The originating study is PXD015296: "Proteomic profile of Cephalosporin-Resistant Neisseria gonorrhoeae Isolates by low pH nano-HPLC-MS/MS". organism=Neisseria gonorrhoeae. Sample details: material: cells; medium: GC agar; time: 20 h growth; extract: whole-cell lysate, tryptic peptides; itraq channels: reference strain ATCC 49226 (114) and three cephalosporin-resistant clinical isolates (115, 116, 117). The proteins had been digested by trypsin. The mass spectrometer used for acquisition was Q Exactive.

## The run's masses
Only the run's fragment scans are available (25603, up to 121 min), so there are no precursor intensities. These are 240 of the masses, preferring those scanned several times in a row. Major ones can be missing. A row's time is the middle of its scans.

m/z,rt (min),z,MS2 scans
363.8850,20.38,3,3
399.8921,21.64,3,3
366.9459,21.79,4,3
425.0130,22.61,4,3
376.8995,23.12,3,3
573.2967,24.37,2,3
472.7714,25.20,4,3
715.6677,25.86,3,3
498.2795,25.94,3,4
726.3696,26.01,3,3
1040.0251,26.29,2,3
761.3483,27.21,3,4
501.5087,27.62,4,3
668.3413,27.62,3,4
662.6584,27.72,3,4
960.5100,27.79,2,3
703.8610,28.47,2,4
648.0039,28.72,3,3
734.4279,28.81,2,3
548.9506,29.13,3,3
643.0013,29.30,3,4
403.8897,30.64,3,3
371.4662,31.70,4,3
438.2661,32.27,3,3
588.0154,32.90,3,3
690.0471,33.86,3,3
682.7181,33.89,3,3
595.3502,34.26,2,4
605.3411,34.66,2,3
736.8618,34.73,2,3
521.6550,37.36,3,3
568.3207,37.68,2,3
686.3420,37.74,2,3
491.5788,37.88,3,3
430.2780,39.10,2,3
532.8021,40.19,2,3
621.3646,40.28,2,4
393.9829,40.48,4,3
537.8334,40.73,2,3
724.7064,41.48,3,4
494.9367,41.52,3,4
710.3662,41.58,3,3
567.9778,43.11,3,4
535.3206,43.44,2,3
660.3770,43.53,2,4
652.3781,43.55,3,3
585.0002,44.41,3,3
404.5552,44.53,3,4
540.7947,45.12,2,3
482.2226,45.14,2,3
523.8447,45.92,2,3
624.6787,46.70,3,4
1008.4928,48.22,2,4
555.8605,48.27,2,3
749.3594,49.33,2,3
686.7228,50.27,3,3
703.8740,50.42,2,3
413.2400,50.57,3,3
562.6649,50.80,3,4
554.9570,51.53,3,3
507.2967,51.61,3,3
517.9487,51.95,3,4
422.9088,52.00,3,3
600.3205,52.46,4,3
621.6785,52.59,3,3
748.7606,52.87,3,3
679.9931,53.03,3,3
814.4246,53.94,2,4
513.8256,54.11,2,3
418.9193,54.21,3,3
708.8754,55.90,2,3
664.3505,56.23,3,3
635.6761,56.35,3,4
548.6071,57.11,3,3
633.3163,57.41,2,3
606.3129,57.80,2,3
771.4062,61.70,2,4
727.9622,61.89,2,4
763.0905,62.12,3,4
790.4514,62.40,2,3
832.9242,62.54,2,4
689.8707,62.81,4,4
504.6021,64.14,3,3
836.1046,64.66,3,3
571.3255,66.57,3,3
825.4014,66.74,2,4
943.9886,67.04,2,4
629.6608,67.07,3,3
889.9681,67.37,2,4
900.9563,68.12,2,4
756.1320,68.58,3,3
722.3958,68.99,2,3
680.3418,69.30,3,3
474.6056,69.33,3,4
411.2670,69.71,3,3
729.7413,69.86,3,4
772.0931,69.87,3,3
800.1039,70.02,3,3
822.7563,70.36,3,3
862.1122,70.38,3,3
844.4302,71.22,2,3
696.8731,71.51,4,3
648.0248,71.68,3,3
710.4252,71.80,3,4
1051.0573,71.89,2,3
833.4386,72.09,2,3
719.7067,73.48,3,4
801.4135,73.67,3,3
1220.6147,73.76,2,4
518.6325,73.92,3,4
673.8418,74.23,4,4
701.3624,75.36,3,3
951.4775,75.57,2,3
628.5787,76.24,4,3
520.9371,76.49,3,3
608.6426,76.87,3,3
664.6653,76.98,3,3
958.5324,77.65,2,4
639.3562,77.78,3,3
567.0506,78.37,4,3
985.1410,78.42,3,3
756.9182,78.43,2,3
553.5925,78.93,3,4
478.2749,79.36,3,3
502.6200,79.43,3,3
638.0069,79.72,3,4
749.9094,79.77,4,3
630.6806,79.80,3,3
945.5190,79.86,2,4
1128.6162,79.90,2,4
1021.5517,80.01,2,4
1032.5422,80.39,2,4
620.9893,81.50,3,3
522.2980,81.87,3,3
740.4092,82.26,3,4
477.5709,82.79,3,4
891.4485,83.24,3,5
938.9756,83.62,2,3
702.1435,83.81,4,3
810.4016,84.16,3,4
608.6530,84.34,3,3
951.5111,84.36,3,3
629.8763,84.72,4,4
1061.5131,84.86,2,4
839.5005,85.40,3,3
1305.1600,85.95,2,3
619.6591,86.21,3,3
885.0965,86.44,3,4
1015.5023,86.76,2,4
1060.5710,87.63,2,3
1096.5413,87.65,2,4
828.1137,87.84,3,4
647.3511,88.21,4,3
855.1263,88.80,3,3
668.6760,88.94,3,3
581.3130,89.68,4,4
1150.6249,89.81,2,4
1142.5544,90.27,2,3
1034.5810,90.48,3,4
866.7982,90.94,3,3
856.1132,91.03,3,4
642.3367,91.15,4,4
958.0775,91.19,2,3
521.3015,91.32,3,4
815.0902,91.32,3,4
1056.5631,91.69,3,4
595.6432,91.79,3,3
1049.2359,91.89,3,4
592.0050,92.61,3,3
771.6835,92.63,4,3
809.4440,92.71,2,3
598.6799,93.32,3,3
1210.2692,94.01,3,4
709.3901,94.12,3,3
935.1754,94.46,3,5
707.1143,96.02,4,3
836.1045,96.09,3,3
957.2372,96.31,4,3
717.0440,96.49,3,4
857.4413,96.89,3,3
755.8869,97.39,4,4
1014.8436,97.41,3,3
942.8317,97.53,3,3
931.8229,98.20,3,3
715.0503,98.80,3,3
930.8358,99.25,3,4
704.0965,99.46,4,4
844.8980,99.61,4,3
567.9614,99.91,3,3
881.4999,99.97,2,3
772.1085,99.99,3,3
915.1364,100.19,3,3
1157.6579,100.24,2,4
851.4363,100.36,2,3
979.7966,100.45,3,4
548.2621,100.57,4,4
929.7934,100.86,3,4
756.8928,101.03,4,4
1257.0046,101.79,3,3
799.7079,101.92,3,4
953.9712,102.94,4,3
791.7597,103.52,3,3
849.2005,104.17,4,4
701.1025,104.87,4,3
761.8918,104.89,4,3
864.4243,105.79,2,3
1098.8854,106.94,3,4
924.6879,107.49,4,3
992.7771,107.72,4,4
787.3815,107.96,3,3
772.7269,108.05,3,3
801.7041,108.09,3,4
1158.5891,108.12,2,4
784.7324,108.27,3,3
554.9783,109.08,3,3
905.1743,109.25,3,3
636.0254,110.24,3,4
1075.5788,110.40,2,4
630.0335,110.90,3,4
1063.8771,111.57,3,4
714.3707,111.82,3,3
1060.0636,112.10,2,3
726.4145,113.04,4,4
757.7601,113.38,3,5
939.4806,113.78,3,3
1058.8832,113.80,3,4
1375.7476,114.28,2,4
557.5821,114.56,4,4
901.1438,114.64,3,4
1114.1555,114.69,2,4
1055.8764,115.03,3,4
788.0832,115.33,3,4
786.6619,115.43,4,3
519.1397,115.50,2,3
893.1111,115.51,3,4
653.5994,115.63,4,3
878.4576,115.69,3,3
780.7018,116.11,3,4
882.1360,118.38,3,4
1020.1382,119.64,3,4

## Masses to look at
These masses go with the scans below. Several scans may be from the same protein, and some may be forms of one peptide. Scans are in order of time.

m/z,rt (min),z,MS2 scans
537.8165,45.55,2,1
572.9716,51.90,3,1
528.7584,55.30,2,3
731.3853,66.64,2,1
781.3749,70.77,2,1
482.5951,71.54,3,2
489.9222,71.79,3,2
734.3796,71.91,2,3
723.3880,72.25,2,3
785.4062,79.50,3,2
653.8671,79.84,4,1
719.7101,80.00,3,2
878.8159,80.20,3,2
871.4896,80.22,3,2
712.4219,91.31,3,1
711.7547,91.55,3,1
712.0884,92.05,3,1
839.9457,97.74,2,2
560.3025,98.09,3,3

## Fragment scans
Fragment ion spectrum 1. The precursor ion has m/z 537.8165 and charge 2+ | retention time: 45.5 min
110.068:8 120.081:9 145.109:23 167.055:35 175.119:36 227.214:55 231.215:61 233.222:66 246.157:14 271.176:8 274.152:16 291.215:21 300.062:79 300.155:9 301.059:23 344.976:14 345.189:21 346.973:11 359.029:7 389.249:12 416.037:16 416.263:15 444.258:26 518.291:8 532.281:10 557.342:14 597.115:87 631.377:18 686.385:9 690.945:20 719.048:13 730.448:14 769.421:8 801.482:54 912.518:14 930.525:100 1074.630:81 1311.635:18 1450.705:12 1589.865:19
Fragment ions:
| m/z | ion |
|---|---|
| 1074.63 | precursor |
| 801.48 | y7 |
| 175.12 | y1 |
| 444.26 | b3 |
| 145.11 | whole tag |
| 345.19 | b2 |
| 631.38 | y5 |
| 274.15 | b1 |
| 416.26 | a3 |
| 557.34 | b4 |
| 730.45 | y6 |
| 246.16 | a1 |
| 389.25 | y3 |
| 686.39 | b5 |
| 769.42 | b6-18 |
| 518.29 | y4 |
| 271.18 | y2-17 |
Top hit: [iTRAQ4plex]-EAVLETIR
P(correct): 0.99
Not ruled out: none
From: 2,3,4,5-tetrahydropyridine-2,6-dicarboxylate N-succinyltransferase (dapD, Q5F695)

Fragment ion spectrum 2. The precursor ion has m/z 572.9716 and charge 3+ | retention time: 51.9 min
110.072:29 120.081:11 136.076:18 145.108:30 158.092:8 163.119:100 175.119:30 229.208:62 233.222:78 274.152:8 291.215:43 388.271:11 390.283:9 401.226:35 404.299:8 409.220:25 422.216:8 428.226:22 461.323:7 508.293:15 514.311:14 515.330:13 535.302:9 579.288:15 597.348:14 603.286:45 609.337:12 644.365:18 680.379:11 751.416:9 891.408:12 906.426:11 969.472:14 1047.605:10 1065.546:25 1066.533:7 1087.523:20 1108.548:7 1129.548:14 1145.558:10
Fragment ions:
| m/z | ion |
|---|---|
| 603.29 | b5 |
| 175.12 | y1 |
| 145.11 | whole tag |
| 515.33 | y4 |
| 274.15 | b1 |
| 158.09 | y1-17 |
Top hit: [iTRAQ4plex]-EASGNVGSNIELINR
P(correct): 0.90
Not ruled out: none
From: 4-hydroxy-tetrahydrodipicolinate synthase (dapA, Q5F849)

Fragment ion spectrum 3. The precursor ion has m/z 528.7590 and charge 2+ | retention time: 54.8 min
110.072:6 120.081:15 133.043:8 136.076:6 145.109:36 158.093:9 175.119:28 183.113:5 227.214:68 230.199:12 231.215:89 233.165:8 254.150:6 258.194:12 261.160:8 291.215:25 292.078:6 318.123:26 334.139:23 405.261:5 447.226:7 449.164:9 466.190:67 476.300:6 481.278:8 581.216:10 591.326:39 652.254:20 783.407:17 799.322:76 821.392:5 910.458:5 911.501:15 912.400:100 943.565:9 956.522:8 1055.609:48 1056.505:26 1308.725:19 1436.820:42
Fragment ions:
| m/z | ion |
|---|---|
| 799.32 | y6 |
| 466.19 | y3 |
| 591.33 | b4 |
| 145.11 | whole tag |
| 175.12 | y1 |
| 318.12 | y2-17 |
| 1056.51 | precursor |
| 334.14 | int FAD |
| 652.25 | y5 |
| 120.08 | imm(F) |
| 258.19 | b1 |
| 230.20 | a1 |
| 581.22 | y4 |
| 158.09 | y1-17 |
| 449.16 | y3-17 |
| 133.04 | imm(C(cam)) |
| 476.30 | b3 |
| 405.26 | b2 |
Top hit: [iTRAQ4plex]-LFADMC[Carbamidomethyl]R
P(correct): 0.99
Not ruled out: none
From: 4-hydroxy-tetrahydrodipicolinate synthase (dapA, Q5F849)

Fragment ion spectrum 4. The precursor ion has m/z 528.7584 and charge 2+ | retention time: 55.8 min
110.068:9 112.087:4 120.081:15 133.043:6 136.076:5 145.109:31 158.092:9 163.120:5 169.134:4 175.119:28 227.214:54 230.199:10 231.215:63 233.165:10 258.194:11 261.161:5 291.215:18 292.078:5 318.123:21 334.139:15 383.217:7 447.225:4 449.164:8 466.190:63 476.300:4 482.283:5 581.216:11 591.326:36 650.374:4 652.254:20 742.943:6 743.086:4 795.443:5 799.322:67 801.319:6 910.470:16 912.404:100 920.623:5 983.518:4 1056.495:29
Same precursor as scan 3. The peaks in common include scan 3's b1, b3, b4, y1, y3, y4, y5 and y6.
Fragment ions:
| m/z | ion |
|---|---|
| 799.32 | y6 |
| 466.19 | y3 |
| 591.33 | b4 |
| 145.11 | whole tag |
| 175.12 | y1 |
| 318.12 | y2-17 |
| 652.25 | y5 |
| 120.08 | imm(F) |
| 334.14 | int FAD |
| 581.22 | y4 |
| 258.19 | b1 |
| 230.20 | a1 |
| 158.09 | y1-17 |
| 449.16 | y3-17 |
| 133.04 | imm(C(cam)) |
| 292.08 | int MC[Carbamidomethyl] |
| 112.09 | imm(R-17) |
| 476.30 | b3 |
Top hit: [iTRAQ4plex]-LFADMC[Carbamidomethyl]R
P(correct): 0.99
Not ruled out: none
From: 4-hydroxy-tetrahydrodipicolinate synthase (dapA, Q5F849)

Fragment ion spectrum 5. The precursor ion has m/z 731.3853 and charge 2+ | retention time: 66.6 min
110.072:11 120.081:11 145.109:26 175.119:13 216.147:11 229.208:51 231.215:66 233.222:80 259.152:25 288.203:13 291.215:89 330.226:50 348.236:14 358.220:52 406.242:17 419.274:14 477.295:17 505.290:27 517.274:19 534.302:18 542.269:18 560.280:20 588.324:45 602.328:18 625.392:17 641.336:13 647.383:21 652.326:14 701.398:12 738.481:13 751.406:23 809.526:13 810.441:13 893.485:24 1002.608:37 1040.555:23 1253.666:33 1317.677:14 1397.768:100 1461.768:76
Fragment ions:
| m/z | ion |
|---|---|
| 291.22 | y1 |
| 1461.77 | precursor |
| 358.22 | b3 |
| 330.23 | a3 |
| 588.32 | b5-64 |
| 505.29 | b4 |
| 145.11 | whole tag |
| 259.15 | b2 |
| 893.49 | y6-64 |
| 1040.56 | y7-64 |
| 647.38 | y4 |
| 517.27 | y3-17 |
| 534.30 | y3 |
| 477.30 | a4 |
| 406.24 | y2 |
| 652.33 | b5 |
| 810.44 | y5 |
| 120.08 | imm(F) |
Top hit: [iTRAQ4plex]-GGVFM[Oxidation]YLQDK[iTRAQ4plex]
P(correct): 0.99
Not ruled out: none
From: Fructose-1,6-bisphosphatase class 1 (fbp, Q5F8C3)

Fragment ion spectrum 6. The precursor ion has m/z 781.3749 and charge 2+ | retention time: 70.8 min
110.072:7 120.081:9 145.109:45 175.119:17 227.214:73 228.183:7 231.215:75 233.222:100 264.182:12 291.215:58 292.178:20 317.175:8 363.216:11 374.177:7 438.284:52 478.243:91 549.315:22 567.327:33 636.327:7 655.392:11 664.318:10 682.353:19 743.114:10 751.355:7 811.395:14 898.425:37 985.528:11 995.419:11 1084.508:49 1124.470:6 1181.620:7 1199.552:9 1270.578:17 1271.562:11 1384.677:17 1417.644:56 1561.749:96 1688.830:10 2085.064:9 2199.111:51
Fragment ions:
| m/z | ion |
|---|---|
| 1561.75 | precursor |
| 478.24 | b3 |
| 291.22 | y1 |
| 438.28 | y2 |
| 1084.51 | y7 |
| 145.11 | whole tag |
| 898.43 | y6 |
| 567.33 | y3 |
| 549.32 | y3-18 |
| 292.18 | b1 |
| 682.35 | y4 |
| 1270.58 | y9 |
| 811.40 | y5 |
| 264.18 | a1 |
| 995.42 | b7 |
| 363.22 | b2 |
| 664.32 | b4 |
| 120.08 | imm(F) |
| 751.36 | b5 |
| 636.33 | a4 |
| 1124.47 | b8 |
Top hit: [iTRAQ4plex]-FADWSEDEFK[iTRAQ4plex]
P(correct): 0.99
Not ruled out: none
From: 2,3,4,5-tetrahydropyridine-2,6-dicarboxylate N-succinyltransferase (dapD, Q5F695)

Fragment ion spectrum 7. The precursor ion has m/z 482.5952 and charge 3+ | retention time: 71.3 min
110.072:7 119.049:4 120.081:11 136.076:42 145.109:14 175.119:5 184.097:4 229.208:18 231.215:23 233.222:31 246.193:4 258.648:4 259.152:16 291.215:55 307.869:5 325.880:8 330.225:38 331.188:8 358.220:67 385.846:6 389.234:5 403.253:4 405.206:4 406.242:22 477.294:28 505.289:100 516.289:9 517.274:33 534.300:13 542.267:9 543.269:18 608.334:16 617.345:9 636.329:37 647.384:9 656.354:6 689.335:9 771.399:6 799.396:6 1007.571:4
Against scan 5, this peptide measures about 15.99 Da lighter. Shared peaks include scan 5's b2, b3, b4, y1, y2, y3 and y4. Shifted by that mass: that scan's b5 to 636.33.
Fragment ions:
| m/z | ion |
|---|---|
| 505.29 | b4 |
| 358.22 | b3 |
| 291.22 | y1 |
| 136.08 | imm(Y) |
| 330.23 | a3 |
| 636.33 | b5 |
| 517.27 | y3-17 |
| 477.29 | a4 |
| 406.24 | y2 |
| 259.15 | b2 |
| 608.33 | a5 |
| 145.11 | whole tag |
| 534.30 | y3 |
| 120.08 | imm(F) |
| 647.38 | y4 |
| 516.29 | y3-18 |
| 799.40 | b6 |
| 771.40 | a6 |
| 258.65 | y3-18(2+) |
Top hit: [iTRAQ4plex]-GGVFMYLQDK[iTRAQ4plex]
P(correct): 0.99
Not ruled out: none
From: Fructose-1,6-bisphosphatase class 1 (fbp, Q5F8C3)
Probably mixed in: [iTRAQ4plex]-WPDIVFHETR/3 at m/z 481.92, with y1 175.12, y3 405.21, y4 542.27, b3 543.27, b4 656.35, y5 689.34

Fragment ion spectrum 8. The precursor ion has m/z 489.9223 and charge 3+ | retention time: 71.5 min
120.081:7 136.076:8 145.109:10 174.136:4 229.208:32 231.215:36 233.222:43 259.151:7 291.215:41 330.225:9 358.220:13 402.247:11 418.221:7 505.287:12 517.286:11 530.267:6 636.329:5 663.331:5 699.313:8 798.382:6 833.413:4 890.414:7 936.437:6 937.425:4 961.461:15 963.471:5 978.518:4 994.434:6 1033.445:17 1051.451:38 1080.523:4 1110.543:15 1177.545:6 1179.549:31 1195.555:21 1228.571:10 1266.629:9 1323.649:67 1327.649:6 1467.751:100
Relative to scan 7, the neutral mass is about 21.98 Da heavier. Recurring here: that scan's b2, b3, b4, b5 and y1.
Fragment ions:
| m/z | ion |
|---|---|
| 1467.75 | precursor |
| 291.22 | y1 |
| 1110.54 | y7 |
| 358.22 | b3 |
| 505.29 | b4 |
| 145.11 | whole tag |
| 1266.63 | y9 |
| 330.23 | a3 |
| 136.08 | imm(Y) |
| 259.15 | b2 |
| 120.08 | imm(F) |
| 1177.55 | b9 |
| 636.33 | b5 |
| 963.47 | y6 |
| 174.14 | a1 |
Top hit: [iTRAQ4plex]-GGVFMYLQDK[iTRAQ4plex] plus a sodium ion in place of a proton (+21.982 Da), site not determined
P(correct): 0.90
Not ruled out: none
From: Fructose-1,6-bisphosphatase class 1 (fbp, Q5F8C3)

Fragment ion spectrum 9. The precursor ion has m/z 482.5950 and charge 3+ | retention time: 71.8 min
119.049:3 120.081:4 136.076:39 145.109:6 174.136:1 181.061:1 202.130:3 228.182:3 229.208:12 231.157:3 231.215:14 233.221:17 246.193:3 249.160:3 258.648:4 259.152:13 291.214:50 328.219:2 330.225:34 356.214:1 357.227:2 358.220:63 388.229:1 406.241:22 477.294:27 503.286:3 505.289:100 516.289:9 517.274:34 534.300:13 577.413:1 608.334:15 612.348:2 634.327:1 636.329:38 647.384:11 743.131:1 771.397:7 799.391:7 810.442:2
Same precursor as scan 7. The peaks in common include scan 7's b3, b4, b5, b6, y1, y2, y3 and y4.
Fragment ions:
| m/z | ion |
|---|---|
| 505.29 | b4 |
| 358.22 | b3 |
| 291.21 | y1 |
| 136.08 | imm(Y) |
| 636.33 | b5 |
| 517.27 | y3-17 |
| 330.23 | a3 |
| 477.29 | a4 |
| 406.24 | y2 |
| 608.33 | a5 |
| 534.30 | y3 |
| 259.15 | b2 |
| 647.38 | y4 |
| 516.29 | y3-18 |
| 799.39 | b6 |
| 771.40 | a6 |
| 145.11 | whole tag |
| 120.08 | imm(F) |
| 258.65 | y3-18(2+) |
| 202.13 | b1 |
| 231.16 | a2 |
| 810.44 | y5 |
| 174.14 | a1 |
| 388.23 | y2-18 |
Top hit: [iTRAQ4plex]-GGVFMYLQDK[iTRAQ4plex]
P(correct): 0.99
Not ruled out: none
From: Fructose-1,6-bisphosphatase class 1 (fbp, Q5F8C3)

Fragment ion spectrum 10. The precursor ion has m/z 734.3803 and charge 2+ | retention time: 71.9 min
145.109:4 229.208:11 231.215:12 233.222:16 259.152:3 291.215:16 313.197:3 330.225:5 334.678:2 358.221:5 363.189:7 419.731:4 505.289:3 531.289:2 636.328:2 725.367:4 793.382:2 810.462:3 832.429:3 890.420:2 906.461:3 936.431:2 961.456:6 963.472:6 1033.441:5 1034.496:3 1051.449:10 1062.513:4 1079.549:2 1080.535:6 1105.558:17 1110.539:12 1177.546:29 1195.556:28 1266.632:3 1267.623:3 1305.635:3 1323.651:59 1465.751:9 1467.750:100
The same neutral mass as scan 8, in a different charge state and at about the same time. The peaks in common include that scan's b3, b4, b5, b9, y1, y6, y7 and y9.
Fragment ions:
| m/z | ion |
|---|---|
| 1467.75 | precursor |
| 1177.55 | b9 |
| 291.22 | y1 |
| 1110.54 | y7 |
| 963.47 | y6 |
| 330.23 | a3 |
| 358.22 | b3 |
| 145.11 | whole tag |
| 725.37 | precursor-18(2+) |
| 1266.63 | y9 |
| 505.29 | b4 |
| 832.43 | y5 |
| 259.15 | b2 |
| 636.33 | b5 |
Top hit: [iTRAQ4plex]-GGVFMYLQDK[iTRAQ4plex] + a sodium ion in place of a proton (+21.982 Da) (site open)
P(correct): 0.90
Not ruled out: none
From: Fructose-1,6-bisphosphatase class 1 (fbp, Q5F8C3)

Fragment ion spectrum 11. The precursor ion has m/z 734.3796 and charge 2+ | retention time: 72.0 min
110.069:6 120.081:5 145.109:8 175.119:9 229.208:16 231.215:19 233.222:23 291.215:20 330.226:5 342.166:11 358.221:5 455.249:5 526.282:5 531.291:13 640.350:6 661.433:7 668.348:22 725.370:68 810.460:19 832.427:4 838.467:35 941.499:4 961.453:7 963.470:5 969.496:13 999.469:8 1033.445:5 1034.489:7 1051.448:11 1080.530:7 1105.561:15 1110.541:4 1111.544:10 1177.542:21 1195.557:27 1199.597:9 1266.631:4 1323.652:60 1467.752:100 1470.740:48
The same neutral mass as scan 8, in a different charge state and at about the same time. Recurring here: scan 8's b3, b9, y1, y6, y7 and y9.
Fragment ions:
| m/z | ion |
|---|---|
| 1467.75 | precursor |
| 725.37 | precursor-18(2+) |
| 1177.54 | b9 |
| 291.22 | y1 |
| 145.11 | whole tag |
| 963.47 | y6 |
| 330.23 | a3 |
| 120.08 | imm(F) |
| 358.22 | b3 |
| 832.43 | y5 |
| 1110.54 | y7 |
| 1266.63 | y9 |
Top hit: [iTRAQ4plex]-GGVFMYLQDK[iTRAQ4plex] and a sodium ion in place of a proton (+21.982 Da), position not fixed by the fragments
P(correct): 0.70
Not ruled out: none
From: Fructose-1,6-bisphosphatase class 1 (fbp, Q5F8C3), if the peptide is right

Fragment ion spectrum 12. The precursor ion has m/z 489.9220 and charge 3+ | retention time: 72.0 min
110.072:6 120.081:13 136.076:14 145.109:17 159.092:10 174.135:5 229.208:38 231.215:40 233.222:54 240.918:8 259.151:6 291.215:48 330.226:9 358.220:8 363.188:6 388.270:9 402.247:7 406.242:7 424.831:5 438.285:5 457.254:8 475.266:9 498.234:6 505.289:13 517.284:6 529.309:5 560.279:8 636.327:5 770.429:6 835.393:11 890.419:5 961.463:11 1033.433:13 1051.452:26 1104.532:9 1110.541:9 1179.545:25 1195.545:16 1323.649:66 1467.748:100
The same precursor as scan 8. Recurring here: that scan's b2, b3, b4, b5, y1 and y7.
Fragment ions:
| m/z | ion |
|---|---|
| 1467.75 | precursor |
| 291.22 | y1 |
| 145.11 | whole tag |
| 136.08 | imm(Y) |
| 120.08 | imm(F) |
| 505.29 | b4 |
| 1110.54 | y7 |
| 330.23 | a3 |
| 358.22 | b3 |
| 259.15 | b2 |
| 636.33 | b5 |
| 174.14 | a1 |
Top hit: [iTRAQ4plex]-GGVFMYLQDK[iTRAQ4plex] plus a sodium ion in place of a proton (+21.982 Da), site not determined
P(correct): 0.90
Not ruled out: none
From: Fructose-1,6-bisphosphatase class 1 (fbp, Q5F8C3)

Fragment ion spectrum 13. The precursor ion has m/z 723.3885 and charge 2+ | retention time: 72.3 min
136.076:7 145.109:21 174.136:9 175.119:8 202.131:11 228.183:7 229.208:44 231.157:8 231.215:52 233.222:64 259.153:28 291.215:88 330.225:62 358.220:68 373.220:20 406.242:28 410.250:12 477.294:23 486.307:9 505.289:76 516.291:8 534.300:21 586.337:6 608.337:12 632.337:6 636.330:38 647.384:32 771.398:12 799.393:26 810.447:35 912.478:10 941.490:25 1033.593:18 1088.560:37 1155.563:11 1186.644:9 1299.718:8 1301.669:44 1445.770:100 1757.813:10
The same neutral mass as scan 9, at another charge and at about the same time. Shared peaks include scan 9's b4, b5, b6, y1, y2, y3, y4 and y5.
Fragment ions:
| m/z | ion |
|---|---|
| 1445.77 | precursor |
| 291.22 | y1 |
| 505.29 | b4 |
| 358.22 | b3 |
| 330.23 | a3 |
| 636.33 | b5 |
| 1088.56 | y7 |
| 810.45 | y5 |
| 647.38 | y4 |
| 259.15 | b2 |
| 406.24 | y2 |
| 799.39 | b6 |
| 941.49 | y6 |
| 477.29 | a4 |
| 534.30 | y3 |
| 145.11 | whole tag |
| 608.34 | a5 |
| 771.40 | a6 |
| 202.13 | b1 |
| 1155.56 | b9 |
| 912.48 | b7 |
| 174.14 | a1 |
| 231.16 | a2 |
| 516.29 | y3-18 |
| 136.08 | imm(Y) |
Top hit: [iTRAQ4plex]-GGVFMYLQDK[iTRAQ4plex]
P(correct): 0.99
Not ruled out: none
From: Fructose-1,6-bisphosphatase class 1 (fbp, Q5F8C3)

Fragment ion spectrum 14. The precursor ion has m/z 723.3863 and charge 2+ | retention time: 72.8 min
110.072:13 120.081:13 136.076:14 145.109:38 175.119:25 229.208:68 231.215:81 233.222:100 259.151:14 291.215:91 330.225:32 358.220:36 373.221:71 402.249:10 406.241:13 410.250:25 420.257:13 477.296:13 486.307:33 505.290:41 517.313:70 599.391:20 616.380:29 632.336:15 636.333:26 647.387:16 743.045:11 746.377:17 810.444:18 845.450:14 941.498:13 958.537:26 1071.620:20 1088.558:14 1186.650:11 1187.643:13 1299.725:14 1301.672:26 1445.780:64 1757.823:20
Same precursor as scan 13. The peaks in common include that scan's b4, b5, y1, y2, y4, y5, y6 and y7.
Fragment ions:
| m/z | ion |
|---|---|
| 291.22 | y1 |
| 1445.78 | precursor |
| 505.29 | b4 |
| 145.11 | whole tag |
| 358.22 | b3 |
| 330.23 | a3 |
| 636.33 | b5 |
| 810.44 | y5 |
| 647.39 | y4 |
| 259.15 | b2 |
| 1088.56 | y7 |
| 136.08 | imm(Y) |
| 406.24 | y2 |
| 941.50 | y6 |
| 120.08 | imm(F) |
| 1187.64 | y8 |
| 477.30 | a4 |
Top hit: [iTRAQ4plex]-GGVFMYLQDK[iTRAQ4plex]
P(correct): 0.99
Not ruled out: none
From: Fructose-1,6-bisphosphatase class 1 (fbp, Q5F8C3)

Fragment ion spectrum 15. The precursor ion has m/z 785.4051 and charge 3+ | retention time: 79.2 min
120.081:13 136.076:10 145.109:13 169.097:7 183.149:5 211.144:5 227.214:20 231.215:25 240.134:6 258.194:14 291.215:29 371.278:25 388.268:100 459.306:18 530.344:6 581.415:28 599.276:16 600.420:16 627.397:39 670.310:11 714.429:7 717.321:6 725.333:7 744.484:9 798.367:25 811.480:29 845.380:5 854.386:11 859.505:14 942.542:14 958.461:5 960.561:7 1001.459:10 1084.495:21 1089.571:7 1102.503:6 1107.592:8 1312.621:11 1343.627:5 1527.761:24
Fragment ions:
| m/z | ion |
|---|---|
| 388.27 | y2 |
| 627.40 | y5 |
| 811.48 | y7 |
| 291.22 | y1 |
| 581.42 | b4 |
| 371.28 | b2 |
| 459.31 | y3 |
| 859.51 | b6 |
| 942.54 | b7-18 |
| 258.19 | b1 |
| 145.11 | whole tag |
| 120.08 | imm(F) |
| 136.08 | imm(Y) |
| 744.48 | b5 |
| 1107.59 | b8 |
| 960.56 | b7 |
| 169.10 | int PA |
| 714.43 | y6 |
| 1089.57 | b8-18 |
| 240.13 | int PAA |
| 530.34 | y4 |
| 183.15 | int IP-28 |
| 211.14 | int IP |
Top hit: [iTRAQ4plex]-LIPIYDTM[Oxidation]FC[Carbamidomethyl]EPSPAAPK[iTRAQ4plex]
P(correct): 0.99
Not ruled out: none
From: 4-hydroxy-tetrahydrodipicolinate synthase (dapA, Q5F849)
Probably mixed in: [iTRAQ4plex]-NNSHQEFTLQATLQPIVK[iTRAQ4plex]/3 at m/z 786.10, with y4 600.42, b6 854.39, b7 1001.46, b8 1102.50

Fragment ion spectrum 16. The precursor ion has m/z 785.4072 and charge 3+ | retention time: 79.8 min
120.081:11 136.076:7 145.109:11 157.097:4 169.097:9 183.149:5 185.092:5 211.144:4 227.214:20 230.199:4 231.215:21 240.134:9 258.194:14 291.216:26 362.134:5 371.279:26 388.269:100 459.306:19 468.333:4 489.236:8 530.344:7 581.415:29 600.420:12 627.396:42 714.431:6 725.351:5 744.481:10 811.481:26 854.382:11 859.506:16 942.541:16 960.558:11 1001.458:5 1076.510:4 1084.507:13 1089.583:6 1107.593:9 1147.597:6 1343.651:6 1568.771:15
The same precursor as scan 15. Shared peaks include scan 15's b8, y1, y2, y3, y4, y5, y6 and y7.
Fragment ions:
| m/z | ion |
|---|---|
| 388.27 | y2 |
| 627.40 | y5 |
| 581.42 | b4 |
| 291.22 | y1 |
| 811.48 | y7 |
| 371.28 | b2 |
| 459.31 | y3 |
| 942.54 | b7-18 |
| 859.51 | b6 |
| 258.19 | b1 |
| 145.11 | whole tag |
| 120.08 | imm(F) |
| 960.56 | b7 |
| 744.48 | b5 |
| 1107.59 | b8 |
| 169.10 | int PA |
| 240.13 | int PAA |
| 489.24 | int PIYD |
| 136.08 | imm(Y) |
| 530.34 | y4 |
| 1089.58 | b8-18 |
| 714.43 | y6 |
| 183.15 | int IP-28 |
| 185.09 | int PS |
| 230.20 | a1 |
| 211.14 | int IP |
| 157.10 | int PS-28 |
| 468.33 | b3 |
Top hit: [iTRAQ4plex]-LIPIYDTM[Oxidation]FC[Carbamidomethyl]EPSPAAPK[iTRAQ4plex]
P(correct): 0.99
Not ruled out: none
From: 4-hydroxy-tetrahydrodipicolinate synthase (dapA, Q5F849)
Probably mixed in: [iTRAQ4plex]-NNSHQEFTLQATLQPIVK[iTRAQ4plex]/3 at m/z 786.10, with y4 600.42, b5 725.35, b7 1001.46, b10 1343.65

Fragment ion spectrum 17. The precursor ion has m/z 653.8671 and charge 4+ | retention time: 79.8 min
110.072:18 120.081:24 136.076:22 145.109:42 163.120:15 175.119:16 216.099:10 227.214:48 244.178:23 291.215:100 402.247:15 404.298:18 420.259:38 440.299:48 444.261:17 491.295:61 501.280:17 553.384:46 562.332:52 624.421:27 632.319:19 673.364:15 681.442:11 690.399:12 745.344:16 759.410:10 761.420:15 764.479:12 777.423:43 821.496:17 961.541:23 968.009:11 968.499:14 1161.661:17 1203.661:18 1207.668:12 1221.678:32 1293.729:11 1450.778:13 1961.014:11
Fragment ions:
| m/z | ion |
|---|---|
| 291.22 | y1 |
| 491.30 | y3 |
| 562.33 | y4 |
| 440.30 | b3 |
| 553.38 | b4 |
| 777.42 | y6 |
| 145.11 | whole tag |
| 420.26 | y2 |
| 1221.68 | b12-18 |
| 624.42 | b5 |
| 244.18 | b1 |
| 961.54 | y8 |
| 821.50 | b8-18 |
| 673.36 | y5-17 |
| 402.25 | y2-18 |
| 1450.78 | b14-17 |
| 764.48 | b7-18 |
| 681.44 | b6 |
| 216.10 | int NT |
| 759.41 | y6-18 |
Top hit: [iTRAQ4plex]-VPVIAGTGANNTVEAIALSQAAEK[iTRAQ4plex]
P(correct): 0.99
Not ruled out: none
From: 4-hydroxy-tetrahydrodipicolinate synthase (dapA, Q5F849)

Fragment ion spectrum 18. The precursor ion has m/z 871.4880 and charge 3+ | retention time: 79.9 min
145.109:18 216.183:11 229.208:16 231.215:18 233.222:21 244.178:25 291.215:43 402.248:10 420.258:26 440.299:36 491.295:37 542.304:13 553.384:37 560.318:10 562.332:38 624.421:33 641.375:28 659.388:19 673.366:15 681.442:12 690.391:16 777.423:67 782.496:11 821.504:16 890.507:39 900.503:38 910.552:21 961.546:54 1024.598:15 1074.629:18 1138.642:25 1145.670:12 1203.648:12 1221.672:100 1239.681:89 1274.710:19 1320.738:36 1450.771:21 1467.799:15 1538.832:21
The same neutral mass as scan 17, in a different charge state and at about the same time. Recurring here: scan 17's b5, b6, y1, y2, y3, y4, y6 and y8.
Fragment ions:
| m/z | ion |
|---|---|
| 1221.67 | b12-18 |
| 1239.68 | b12 |
| 777.42 | y6 |
| 961.55 | y8 |
| 291.22 | y1 |
| 890.51 | y7 |
| 562.33 | y4 |
| 491.30 | y3 |
| 553.38 | b4 |
| 440.30 | b3 |
| 1320.74 | b13-18 |
| 624.42 | b5 |
| 420.26 | y2 |
| 1138.64 | b11 |
| 244.18 | b1 |
| 1450.77 | b14-17 |
| 910.55 | b9 |
| 1538.83 | b15 |
| 1274.71 | y11 |
| 145.11 | whole tag |
| 1074.63 | y9 |
| 821.50 | b8-18 |
| 690.39 | y5 |
| 1024.60 | b10 |
| 1467.80 | b14 |
| 673.37 | y5-17 |
| 681.44 | b6 |
| 1145.67 | y10 |
| 782.50 | b7 |
| 216.18 | a1 |
| 402.25 | y2-18 |
Top hit: [iTRAQ4plex]-VPVIAGTGANNTVEAIALSQAAEK[iTRAQ4plex]
P(correct): 0.99
Not ruled out: none
From: 4-hydroxy-tetrahydrodipicolinate synthase (dapA, Q5F849)

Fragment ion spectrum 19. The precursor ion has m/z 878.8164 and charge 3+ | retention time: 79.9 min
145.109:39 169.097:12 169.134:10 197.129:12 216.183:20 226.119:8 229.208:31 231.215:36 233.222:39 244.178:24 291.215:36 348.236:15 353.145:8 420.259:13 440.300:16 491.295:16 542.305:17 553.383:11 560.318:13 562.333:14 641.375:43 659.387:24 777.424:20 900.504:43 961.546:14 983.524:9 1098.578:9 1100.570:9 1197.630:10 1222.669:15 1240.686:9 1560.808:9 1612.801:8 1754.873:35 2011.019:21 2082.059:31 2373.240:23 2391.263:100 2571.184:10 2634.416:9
Fragment ions:
| m/z | ion |
|---|---|
| 2391.26 | y23 |
| 145.11 | whole tag |
| 291.22 | y1 |
| 2082.06 | y20 |
| 244.18 | b1 |
| 2373.24 | y23-18 |
| 2011.02 | y19 |
| 216.18 | a1 |
| 777.42 | y6 |
| 440.30 | b3 |
| 491.30 | y3 |
| 961.55 | y8 |
| 562.33 | y4 |
| 420.26 | y2 |
| 197.13 | int PV |
| 553.38 | b4 |
| 169.13 | int PV-28 |
| 1560.81 | b15 |
Top hit: [iTRAQ4plex]-VPVIAGTGANNTVEAIALSQAAEK[iTRAQ4plex] and a sodium ion in place of a proton (+21.982 Da), position not fixed by the fragments
P(correct): 0.40
Not ruled out: none
From: 4-hydroxy-tetrahydrodipicolinate synthase (dapA, Q5F849), if the peptide is right

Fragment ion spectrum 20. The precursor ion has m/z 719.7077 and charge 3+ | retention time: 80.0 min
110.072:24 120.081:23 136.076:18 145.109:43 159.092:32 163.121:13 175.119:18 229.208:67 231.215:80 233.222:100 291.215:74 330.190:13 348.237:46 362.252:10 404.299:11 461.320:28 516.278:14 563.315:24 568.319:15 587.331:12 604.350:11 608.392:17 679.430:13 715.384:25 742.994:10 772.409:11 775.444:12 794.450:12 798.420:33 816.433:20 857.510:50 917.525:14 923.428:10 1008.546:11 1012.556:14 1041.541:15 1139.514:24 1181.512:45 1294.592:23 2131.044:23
Fragment ions:
| m/z | ion |
|---|---|
| 291.22 | y1 |
| 348.24 | y2 |
| 145.11 | whole tag |
| 798.42 | b7-18 |
| 159.09 | imm(W) |
| 461.32 | y3 |
| 715.38 | b6 |
| 120.08 | imm(F) |
| 816.43 | b7 |
| 608.39 | y4 |
| 1012.56 | b9-18 |
| 330.19 | b2 |
| 679.43 | y5 |
| 794.45 | y6 |
| 587.33 | b5 |
Top hit: [iTRAQ4plex]-NAVTGQTITWM[Oxidation]DAFIGK[iTRAQ4plex]
P(correct): 0.90
Not ruled out: none
From: Na(+)-translocating NADH-quinone reductase subunit B (nqrB, A0A5K1QJ94)

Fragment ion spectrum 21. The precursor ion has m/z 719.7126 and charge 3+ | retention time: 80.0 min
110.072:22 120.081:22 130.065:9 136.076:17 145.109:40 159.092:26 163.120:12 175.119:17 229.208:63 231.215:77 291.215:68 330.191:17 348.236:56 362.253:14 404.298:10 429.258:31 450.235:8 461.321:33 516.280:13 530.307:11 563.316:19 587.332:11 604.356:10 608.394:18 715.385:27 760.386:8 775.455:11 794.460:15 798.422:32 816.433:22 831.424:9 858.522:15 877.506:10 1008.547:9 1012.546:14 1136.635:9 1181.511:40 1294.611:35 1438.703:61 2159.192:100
The same precursor as scan 20 and at about the same time. Recurring here: scan 20's b5, b6, b7, y1, y2, y3, y4 and y6.
Fragment ions:
| m/z | ion |
|---|---|
| 291.22 | y1 |
| 348.24 | y2 |
| 145.11 | whole tag |
| 461.32 | y3 |
| 798.42 | b7-18 |
| 429.26 | b3 |
| 715.39 | b6 |
| 159.09 | imm(W) |
| 816.43 | b7 |
| 120.08 | imm(F) |
| 608.39 | y4 |
| 330.19 | b2 |
| 794.46 | y6 |
| 1012.55 | b9-18 |
| 530.31 | b4 |
| 587.33 | b5 |
Top hit: [iTRAQ4plex]-NAVTGQTITWM[Oxidation]DAFIGK[iTRAQ4plex]
P(correct): 0.98
Not ruled out: none
From: Na(+)-translocating NADH-quinone reductase subunit B (nqrB, A0A5K1QJ94)

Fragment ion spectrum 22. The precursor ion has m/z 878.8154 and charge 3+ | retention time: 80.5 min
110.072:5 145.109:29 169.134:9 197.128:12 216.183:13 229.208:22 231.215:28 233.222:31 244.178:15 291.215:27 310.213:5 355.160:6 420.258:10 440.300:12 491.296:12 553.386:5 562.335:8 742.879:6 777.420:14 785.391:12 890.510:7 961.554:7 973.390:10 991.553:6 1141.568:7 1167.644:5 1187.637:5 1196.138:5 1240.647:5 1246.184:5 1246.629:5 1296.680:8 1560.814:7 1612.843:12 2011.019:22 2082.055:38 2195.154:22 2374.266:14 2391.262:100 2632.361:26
Compared with scan 18, the neutral mass is about 21.98 Da heavier. Recurring here: that scan's b4, y1, y2, y3, y4, y6, y7 and y8. Moved by the same mass: that scan's b15 to 1560.81, y11 to 1296.68.
Fragment ions:
| m/z | ion |
|---|---|
| 2391.26 | y23 |
| 2082.06 | y20 |
| 145.11 | whole tag |
| 291.22 | y1 |
| 2011.02 | y19 |
| 2195.15 | y21 |
| 244.18 | b1 |
| 777.42 | y6 |
| 2374.27 | y23-17 |
| 216.18 | a1 |
| 491.30 | y3 |
| 440.30 | b3 |
| 197.13 | int PV |
| 420.26 | y2 |
| 169.13 | int PV-28 |
| 562.34 | y4 |
| 1296.68 | y11 |
| 961.55 | y8 |
| 1560.81 | b15 |
| 890.51 | y7 |
| 553.39 | b4 |
| 1187.64 | y23-17(2+) |
| 1196.14 | y23(2+) |
| 310.21 | int PVI |
Top hit: [iTRAQ4plex]-VPVIAGTGANNTVEAIALSQAAEK[iTRAQ4plex] plus a sodium ion in place of a proton (+21.982 Da), site not determined
P(correct): 0.90
Not ruled out: none
From: 4-hydroxy-tetrahydrodipicolinate synthase (dapA, Q5F849)

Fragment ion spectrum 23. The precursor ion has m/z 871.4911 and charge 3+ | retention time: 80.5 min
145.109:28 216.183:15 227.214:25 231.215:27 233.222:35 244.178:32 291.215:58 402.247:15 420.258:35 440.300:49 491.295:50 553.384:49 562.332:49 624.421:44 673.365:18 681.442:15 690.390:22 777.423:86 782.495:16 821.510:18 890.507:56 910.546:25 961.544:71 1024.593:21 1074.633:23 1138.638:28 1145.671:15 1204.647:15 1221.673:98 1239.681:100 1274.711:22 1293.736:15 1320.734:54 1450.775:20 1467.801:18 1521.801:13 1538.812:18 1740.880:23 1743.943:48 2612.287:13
The same precursor as scan 18. Shared peaks include that scan's y4, y5, y6, y7, y8, y9, y10 and y11.
Fragment ions:
| m/z | ion |
|---|---|
| 1239.68 | b12 |
| 1221.67 | b12-18 |
| 777.42 | y6 |
| 961.54 | y8 |
| 291.22 | y1 |
| 890.51 | y7 |
| 1320.73 | b13-18 |
| 491.30 | y3 |
| 440.30 | b3 |
| 562.33 | y4 |
| 553.38 | b4 |
| 624.42 | b5 |
| 420.26 | y2 |
| 244.18 | b1 |
| 145.11 | whole tag |
| 1138.64 | b11 |
| 910.55 | b9 |
| 1074.63 | y9 |
| 690.39 | y5 |
| 1274.71 | y11 |
| 1024.59 | b10 |
| 1450.78 | b14-17 |
| 673.37 | y5-17 |
| 1467.80 | b14 |
| 782.50 | b7 |
| 681.44 | b6 |
| 216.18 | a1 |
| 402.25 | y2-18 |
| 1145.67 | y10 |
| 1521.80 | b15-17 |
Top hit: [iTRAQ4plex]-VPVIAGTGANNTVEAIALSQAAEK[iTRAQ4plex]
P(correct): 0.99
Not ruled out: none
From: 4-hydroxy-tetrahydrodipicolinate synthase (dapA, Q5F849)

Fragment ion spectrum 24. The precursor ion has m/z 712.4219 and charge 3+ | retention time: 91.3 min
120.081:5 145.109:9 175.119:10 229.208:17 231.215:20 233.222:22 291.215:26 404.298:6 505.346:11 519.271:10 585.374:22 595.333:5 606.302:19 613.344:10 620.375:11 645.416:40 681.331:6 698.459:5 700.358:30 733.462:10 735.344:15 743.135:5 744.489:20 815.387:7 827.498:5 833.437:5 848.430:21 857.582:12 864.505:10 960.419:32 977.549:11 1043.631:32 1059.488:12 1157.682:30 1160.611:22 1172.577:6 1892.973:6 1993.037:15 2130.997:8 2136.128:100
Fragment ions:
| m/z | ion |
|---|---|
| 645.42 | b3 |
| 1043.63 | b7 |
| 1157.68 | b8 |
| 291.22 | y1 |
| 744.49 | b4 |
| 857.58 | b5 |
| 620.38 | y4 |
| 505.35 | y3 |
| 864.51 | y6 |
| 733.46 | y5 |
| 145.11 | whole tag |
| 404.30 | y2 |
Top hit: [iTRAQ4plex]-K[iTRAQ4plex]LDVIAN[Deamidated]NIMIDTLK[iTRAQ4plex] isolated at M+1
P(correct): 0.85
Not ruled out: [iTRAQ4plex]-K[iTRAQ4plex]LDVIANN[Deamidated]IMIDTLK[iTRAQ4plex] isolated at M+1 (prob. 0.05)
From: Fructose-1,6-bisphosphatase class 1 (fbp, Q5F8C3)

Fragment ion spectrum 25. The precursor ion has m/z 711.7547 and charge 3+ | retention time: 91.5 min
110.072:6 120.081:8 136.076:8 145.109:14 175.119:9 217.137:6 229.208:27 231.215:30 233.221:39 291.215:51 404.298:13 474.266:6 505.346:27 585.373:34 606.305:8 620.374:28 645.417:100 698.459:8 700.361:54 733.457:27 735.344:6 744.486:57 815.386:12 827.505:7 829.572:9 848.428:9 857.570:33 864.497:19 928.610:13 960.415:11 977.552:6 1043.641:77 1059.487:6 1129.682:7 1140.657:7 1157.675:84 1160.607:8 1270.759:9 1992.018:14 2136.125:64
Fragment ions:
| m/z | ion |
|---|---|
| 645.42 | b3 |
| 744.49 | b4 |
| 291.22 | y1 |
| 857.57 | b5 |
| 620.37 | y4 |
| 733.46 | y5 |
| 505.35 | y3 |
| 864.50 | y6 |
| 145.11 | whole tag |
| 928.61 | b6 |
| 404.30 | y2 |
| 829.57 | a5 |
Top hit: [iTRAQ4plex]-K[iTRAQ4plex]LDVIANNIMIDTLK[iTRAQ4plex]
P(correct): 0.90
Not ruled out: none
From: Fructose-1,6-bisphosphatase class 1 (fbp, Q5F8C3)

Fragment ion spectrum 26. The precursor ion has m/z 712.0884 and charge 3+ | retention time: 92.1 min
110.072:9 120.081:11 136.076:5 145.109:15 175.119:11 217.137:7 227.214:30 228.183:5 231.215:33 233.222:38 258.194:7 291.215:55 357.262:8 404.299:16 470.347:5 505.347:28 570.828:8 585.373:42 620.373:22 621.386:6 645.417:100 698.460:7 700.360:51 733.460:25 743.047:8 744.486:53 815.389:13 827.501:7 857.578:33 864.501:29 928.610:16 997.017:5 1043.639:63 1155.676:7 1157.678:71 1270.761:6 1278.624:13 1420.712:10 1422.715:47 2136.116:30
Compared with scan 25, this peptide measures about 1.00 Da heavier. The peaks in common include that scan's b5, b6, y1, y2, y3, y4, y5 and y6.
Fragment ions:
| m/z | ion |
|---|---|
| 645.42 | b3 |
| 1157.68 | b8 |
| 1043.64 | b7 |
| 291.22 | y1 |
| 744.49 | b4 |
| 857.58 | b5 |
| 864.50 | y6 |
| 505.35 | y3 |
| 733.46 | y5 |
| 620.37 | y4 |
| 928.61 | b6 |
| 404.30 | y2 |
| 145.11 | whole tag |
| 570.83 | b8-17(2+) |
| 1270.76 | b9 |
Top hit: [iTRAQ4plex]-K[iTRAQ4plex]LDVIAN[Deamidated]NIMIDTLK[iTRAQ4plex]
P(correct): 0.90
Not ruled out: [iTRAQ4plex]-K[iTRAQ4plex]LDVIANN[Deamidated]IMIDTLK[iTRAQ4plex] (prob. 0.05)
Same sequence; the site is what is uncertain.
From: Fructose-1,6-bisphosphatase class 1 (fbp, Q5F8C3)

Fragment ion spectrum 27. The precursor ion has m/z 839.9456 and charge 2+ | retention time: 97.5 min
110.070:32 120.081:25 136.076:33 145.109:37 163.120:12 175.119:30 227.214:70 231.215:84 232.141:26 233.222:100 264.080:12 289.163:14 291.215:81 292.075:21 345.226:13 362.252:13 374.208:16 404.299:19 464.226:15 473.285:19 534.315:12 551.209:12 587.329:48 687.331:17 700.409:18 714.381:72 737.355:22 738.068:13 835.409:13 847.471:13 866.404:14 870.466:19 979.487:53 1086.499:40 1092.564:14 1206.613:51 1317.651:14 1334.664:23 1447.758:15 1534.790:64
Fragment ions:
| m/z | ion |
|---|---|
| 979.49 | y8 |
| 1206.61 | y10 |
| 587.33 | b4 |
| 145.11 | whole tag |
| 175.12 | y1 |
| 232.14 | b1 |
| 120.08 | imm(F) |
| 1334.66 | y11 |
| 737.36 | y6 |
| 473.29 | b3 |
| 700.41 | b5 |
| 1447.76 | y12 |
| 1092.56 | y9 |
| 866.40 | y7 |
| 289.16 | y2 |
| 1317.65 | y11-17 |
| 345.23 | b2 |
Top hit: [iTRAQ4plex]-SLQNIIETAFENR
P(correct): 0.99
Not ruled out: none
From: 2,3,4,5-tetrahydropyridine-2,6-dicarboxylate N-succinyltransferase (dapD, Q5F695)

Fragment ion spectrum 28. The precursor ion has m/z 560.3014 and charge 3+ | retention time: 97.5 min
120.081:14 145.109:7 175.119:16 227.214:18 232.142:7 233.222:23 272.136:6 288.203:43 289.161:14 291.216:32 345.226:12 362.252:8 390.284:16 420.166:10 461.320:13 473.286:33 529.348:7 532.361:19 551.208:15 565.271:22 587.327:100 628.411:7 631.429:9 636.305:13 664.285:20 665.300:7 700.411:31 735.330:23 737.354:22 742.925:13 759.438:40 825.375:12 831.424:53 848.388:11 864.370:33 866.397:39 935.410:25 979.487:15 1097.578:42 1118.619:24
Same neutral mass as scan 27, at another charge and at about the same time. Recurring here: that scan's b3, b4, b5, y1, y2, y6, y7 and y8.
Fragment ions:
| m/z | ion |
|---|---|
| 587.33 | b4 |
| 1097.58 | b9-17 |
| 866.40 | y7 |
| 473.29 | b3 |
| 700.41 | b5 |
| 565.27 | y4 |
| 737.35 | y6 |
| 175.12 | y1 |
| 979.49 | y8 |
| 120.08 | imm(F) |
| 289.16 | y2 |
| 636.31 | y5 |
| 345.23 | b2 |
| 848.39 | y7-18 |
| 232.14 | b1 |
| 145.11 | whole tag |
| 272.14 | y2-17 |
Top hit: [iTRAQ4plex]-SLQNIIETAFENR
P(correct): 0.99
Not ruled out: none
From: 2,3,4,5-tetrahydropyridine-2,6-dicarboxylate N-succinyltransferase (dapD, Q5F695)

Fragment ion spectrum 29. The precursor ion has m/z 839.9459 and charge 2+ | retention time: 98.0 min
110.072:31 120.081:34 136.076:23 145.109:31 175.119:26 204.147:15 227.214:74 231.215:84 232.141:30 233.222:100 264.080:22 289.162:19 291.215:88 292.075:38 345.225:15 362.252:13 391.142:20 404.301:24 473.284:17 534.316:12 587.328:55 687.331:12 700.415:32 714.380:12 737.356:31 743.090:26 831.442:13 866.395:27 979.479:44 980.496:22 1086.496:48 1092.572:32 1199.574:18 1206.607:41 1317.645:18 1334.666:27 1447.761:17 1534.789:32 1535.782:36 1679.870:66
Same precursor as scan 27. The peaks in common include scan 27's y2, y6, y7, y8, y9, y10, y11 and y12.
Fragment ions:
| m/z | ion |
|---|---|
| 587.33 | b4 |
| 979.48 | y8 |
| 1206.61 | y10 |
| 120.08 | imm(F) |
| 1092.57 | y9 |
| 700.42 | b5 |
| 737.36 | y6 |
| 145.11 | whole tag |
| 232.14 | b1 |
| 1334.67 | y11 |
| 866.40 | y7 |
| 175.12 | y1 |
| 289.16 | y2 |
| 1317.65 | y11-17 |
| 1447.76 | y12 |
| 473.28 | b3 |
| 345.23 | b2 |
| 204.15 | a1 |
| 831.44 | precursor-17(2+) |
Top hit: [iTRAQ4plex]-SLQNIIETAFENR
P(correct): 0.99
Not ruled out: none
From: 2,3,4,5-tetrahydropyridine-2,6-dicarboxylate N-succinyltransferase (dapD, Q5F695)

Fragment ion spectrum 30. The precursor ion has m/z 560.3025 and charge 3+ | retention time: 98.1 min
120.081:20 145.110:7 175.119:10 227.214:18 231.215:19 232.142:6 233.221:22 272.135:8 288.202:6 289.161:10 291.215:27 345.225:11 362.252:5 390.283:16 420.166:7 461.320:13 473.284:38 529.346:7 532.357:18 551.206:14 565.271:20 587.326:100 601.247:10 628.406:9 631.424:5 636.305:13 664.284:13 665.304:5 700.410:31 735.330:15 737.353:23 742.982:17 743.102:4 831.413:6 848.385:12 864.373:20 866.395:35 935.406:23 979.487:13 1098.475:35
The same precursor as scan 28. Recurring here: that scan's b5, y1, y2, y4, y5, y6, y7 and y8.
Fragment ions:
| m/z | ion |
|---|---|
| 587.33 | b4 |
| 473.28 | b3 |
| 866.40 | y7 |
| 700.41 | b5 |
| 737.35 | y6 |
| 565.27 | y4 |
| 120.08 | imm(F) |
| 636.31 | y5 |
| 979.49 | y8 |
| 848.39 | y7-18 |
| 345.23 | b2 |
| 175.12 | y1 |
| 289.16 | y2 |
| 272.14 | y2-17 |
| 145.11 | whole tag |
| 232.14 | b1 |
Top hit: [iTRAQ4plex]-SLQNIIETAFENR
P(correct): 0.99
Not ruled out: none
From: 2,3,4,5-tetrahydropyridine-2,6-dicarboxylate N-succinyltransferase (dapD, Q5F695)

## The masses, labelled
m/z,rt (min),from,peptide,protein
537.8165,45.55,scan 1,[iTRAQ4plex]-EAVLETIR,dapD
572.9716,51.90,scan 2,[iTRAQ4plex]-EASGNVGSNIELINR,dapA
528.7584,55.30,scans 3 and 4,[iTRAQ4plex]-LFADMC[Carbamidomethyl]R,dapA
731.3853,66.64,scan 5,[iTRAQ4plex]-GGVFM[Oxidation]YLQDK[iTRAQ4plex],fbp
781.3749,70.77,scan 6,[iTRAQ4plex]-FADWSEDEFK[iTRAQ4plex],dapD
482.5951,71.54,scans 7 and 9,[iTRAQ4plex]-GGVFMYLQDK[iTRAQ4plex],fbp
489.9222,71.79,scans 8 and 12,[iTRAQ4plex]-GGVFMYLQDK[iTRAQ4plex] with a sodium ion in place of a proton (+21.982 Da) (unlocalised),fbp
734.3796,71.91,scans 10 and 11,[iTRAQ4plex]-GGVFMYLQDK[iTRAQ4plex] with a sodium ion in place of a proton (+21.982 Da); the site is not settled,fbp
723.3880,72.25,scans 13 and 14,[iTRAQ4plex]-GGVFMYLQDK[iTRAQ4plex],fbp
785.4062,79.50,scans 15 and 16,[iTRAQ4plex]-LIPIYDTM[Oxidation]FC[Carbamidomethyl]EPSPAAPK[iTRAQ4plex],dapA
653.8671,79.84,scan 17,[iTRAQ4plex]-VPVIAGTGANNTVEAIALSQAAEK[iTRAQ4plex],dapA
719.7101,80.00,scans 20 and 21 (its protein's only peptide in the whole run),[iTRAQ4plex]-NAVTGQTITWM[Oxidation]DAFIGK[iTRAQ4plex],nqrB (rests on one peptide)
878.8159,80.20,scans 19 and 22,[iTRAQ4plex]-VPVIAGTGANNTVEAIALSQAAEK[iTRAQ4plex] + a sodium ion in place of a proton (+21.982 Da) (site open),dapA
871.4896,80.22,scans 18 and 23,[iTRAQ4plex]-VPVIAGTGANNTVEAIALSQAAEK[iTRAQ4plex],dapA
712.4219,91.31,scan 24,[iTRAQ4plex]-K[iTRAQ4plex]LDVIAN[Deamidated]NIMIDTLK[iTRAQ4plex] isolated at M+1,fbp
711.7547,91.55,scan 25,[iTRAQ4plex]-K[iTRAQ4plex]LDVIANNIMIDTLK[iTRAQ4plex],fbp
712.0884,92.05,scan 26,[iTRAQ4plex]-K[iTRAQ4plex]LDVIAN[Deamidated]NIMIDTLK[iTRAQ4plex] (site uncertain),fbp
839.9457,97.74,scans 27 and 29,[iTRAQ4plex]-SLQNIIETAFENR,dapD
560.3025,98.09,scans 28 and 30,[iTRAQ4plex]-SLQNIIETAFENR,dapD

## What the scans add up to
- Scans 1, 6, 27, 28, 29 and 30: 3 peptides of 2,3,4,5-tetrahydropyridine-2,6-dicarboxylate N-succinyltransferase (dapD, Q5F695). These scans cover residues 2-14, 28-35 and 90-99 of its 273 residues.
- Scans 2, 3, 4, 15, 16, 17, 18, 22 and 23: 4 peptides of 4-hydroxy-tetrahydrodipicolinate synthase (dapA, Q5F849). These scans cover residues 71-94, 162-176, 213-219 and 236-253 of its 291 residues. Scan 19 may belong here too.
- Scans 5, 7, 8, 9, 10, 12, 13, 14, 24, 25 and 26: 2 peptides of Fructose-1,6-bisphosphatase class 1 (fbp, Q5F8C3). These scans cover residues 63-77 and 248-257 of its 324 residues. Scan 11 may belong here too.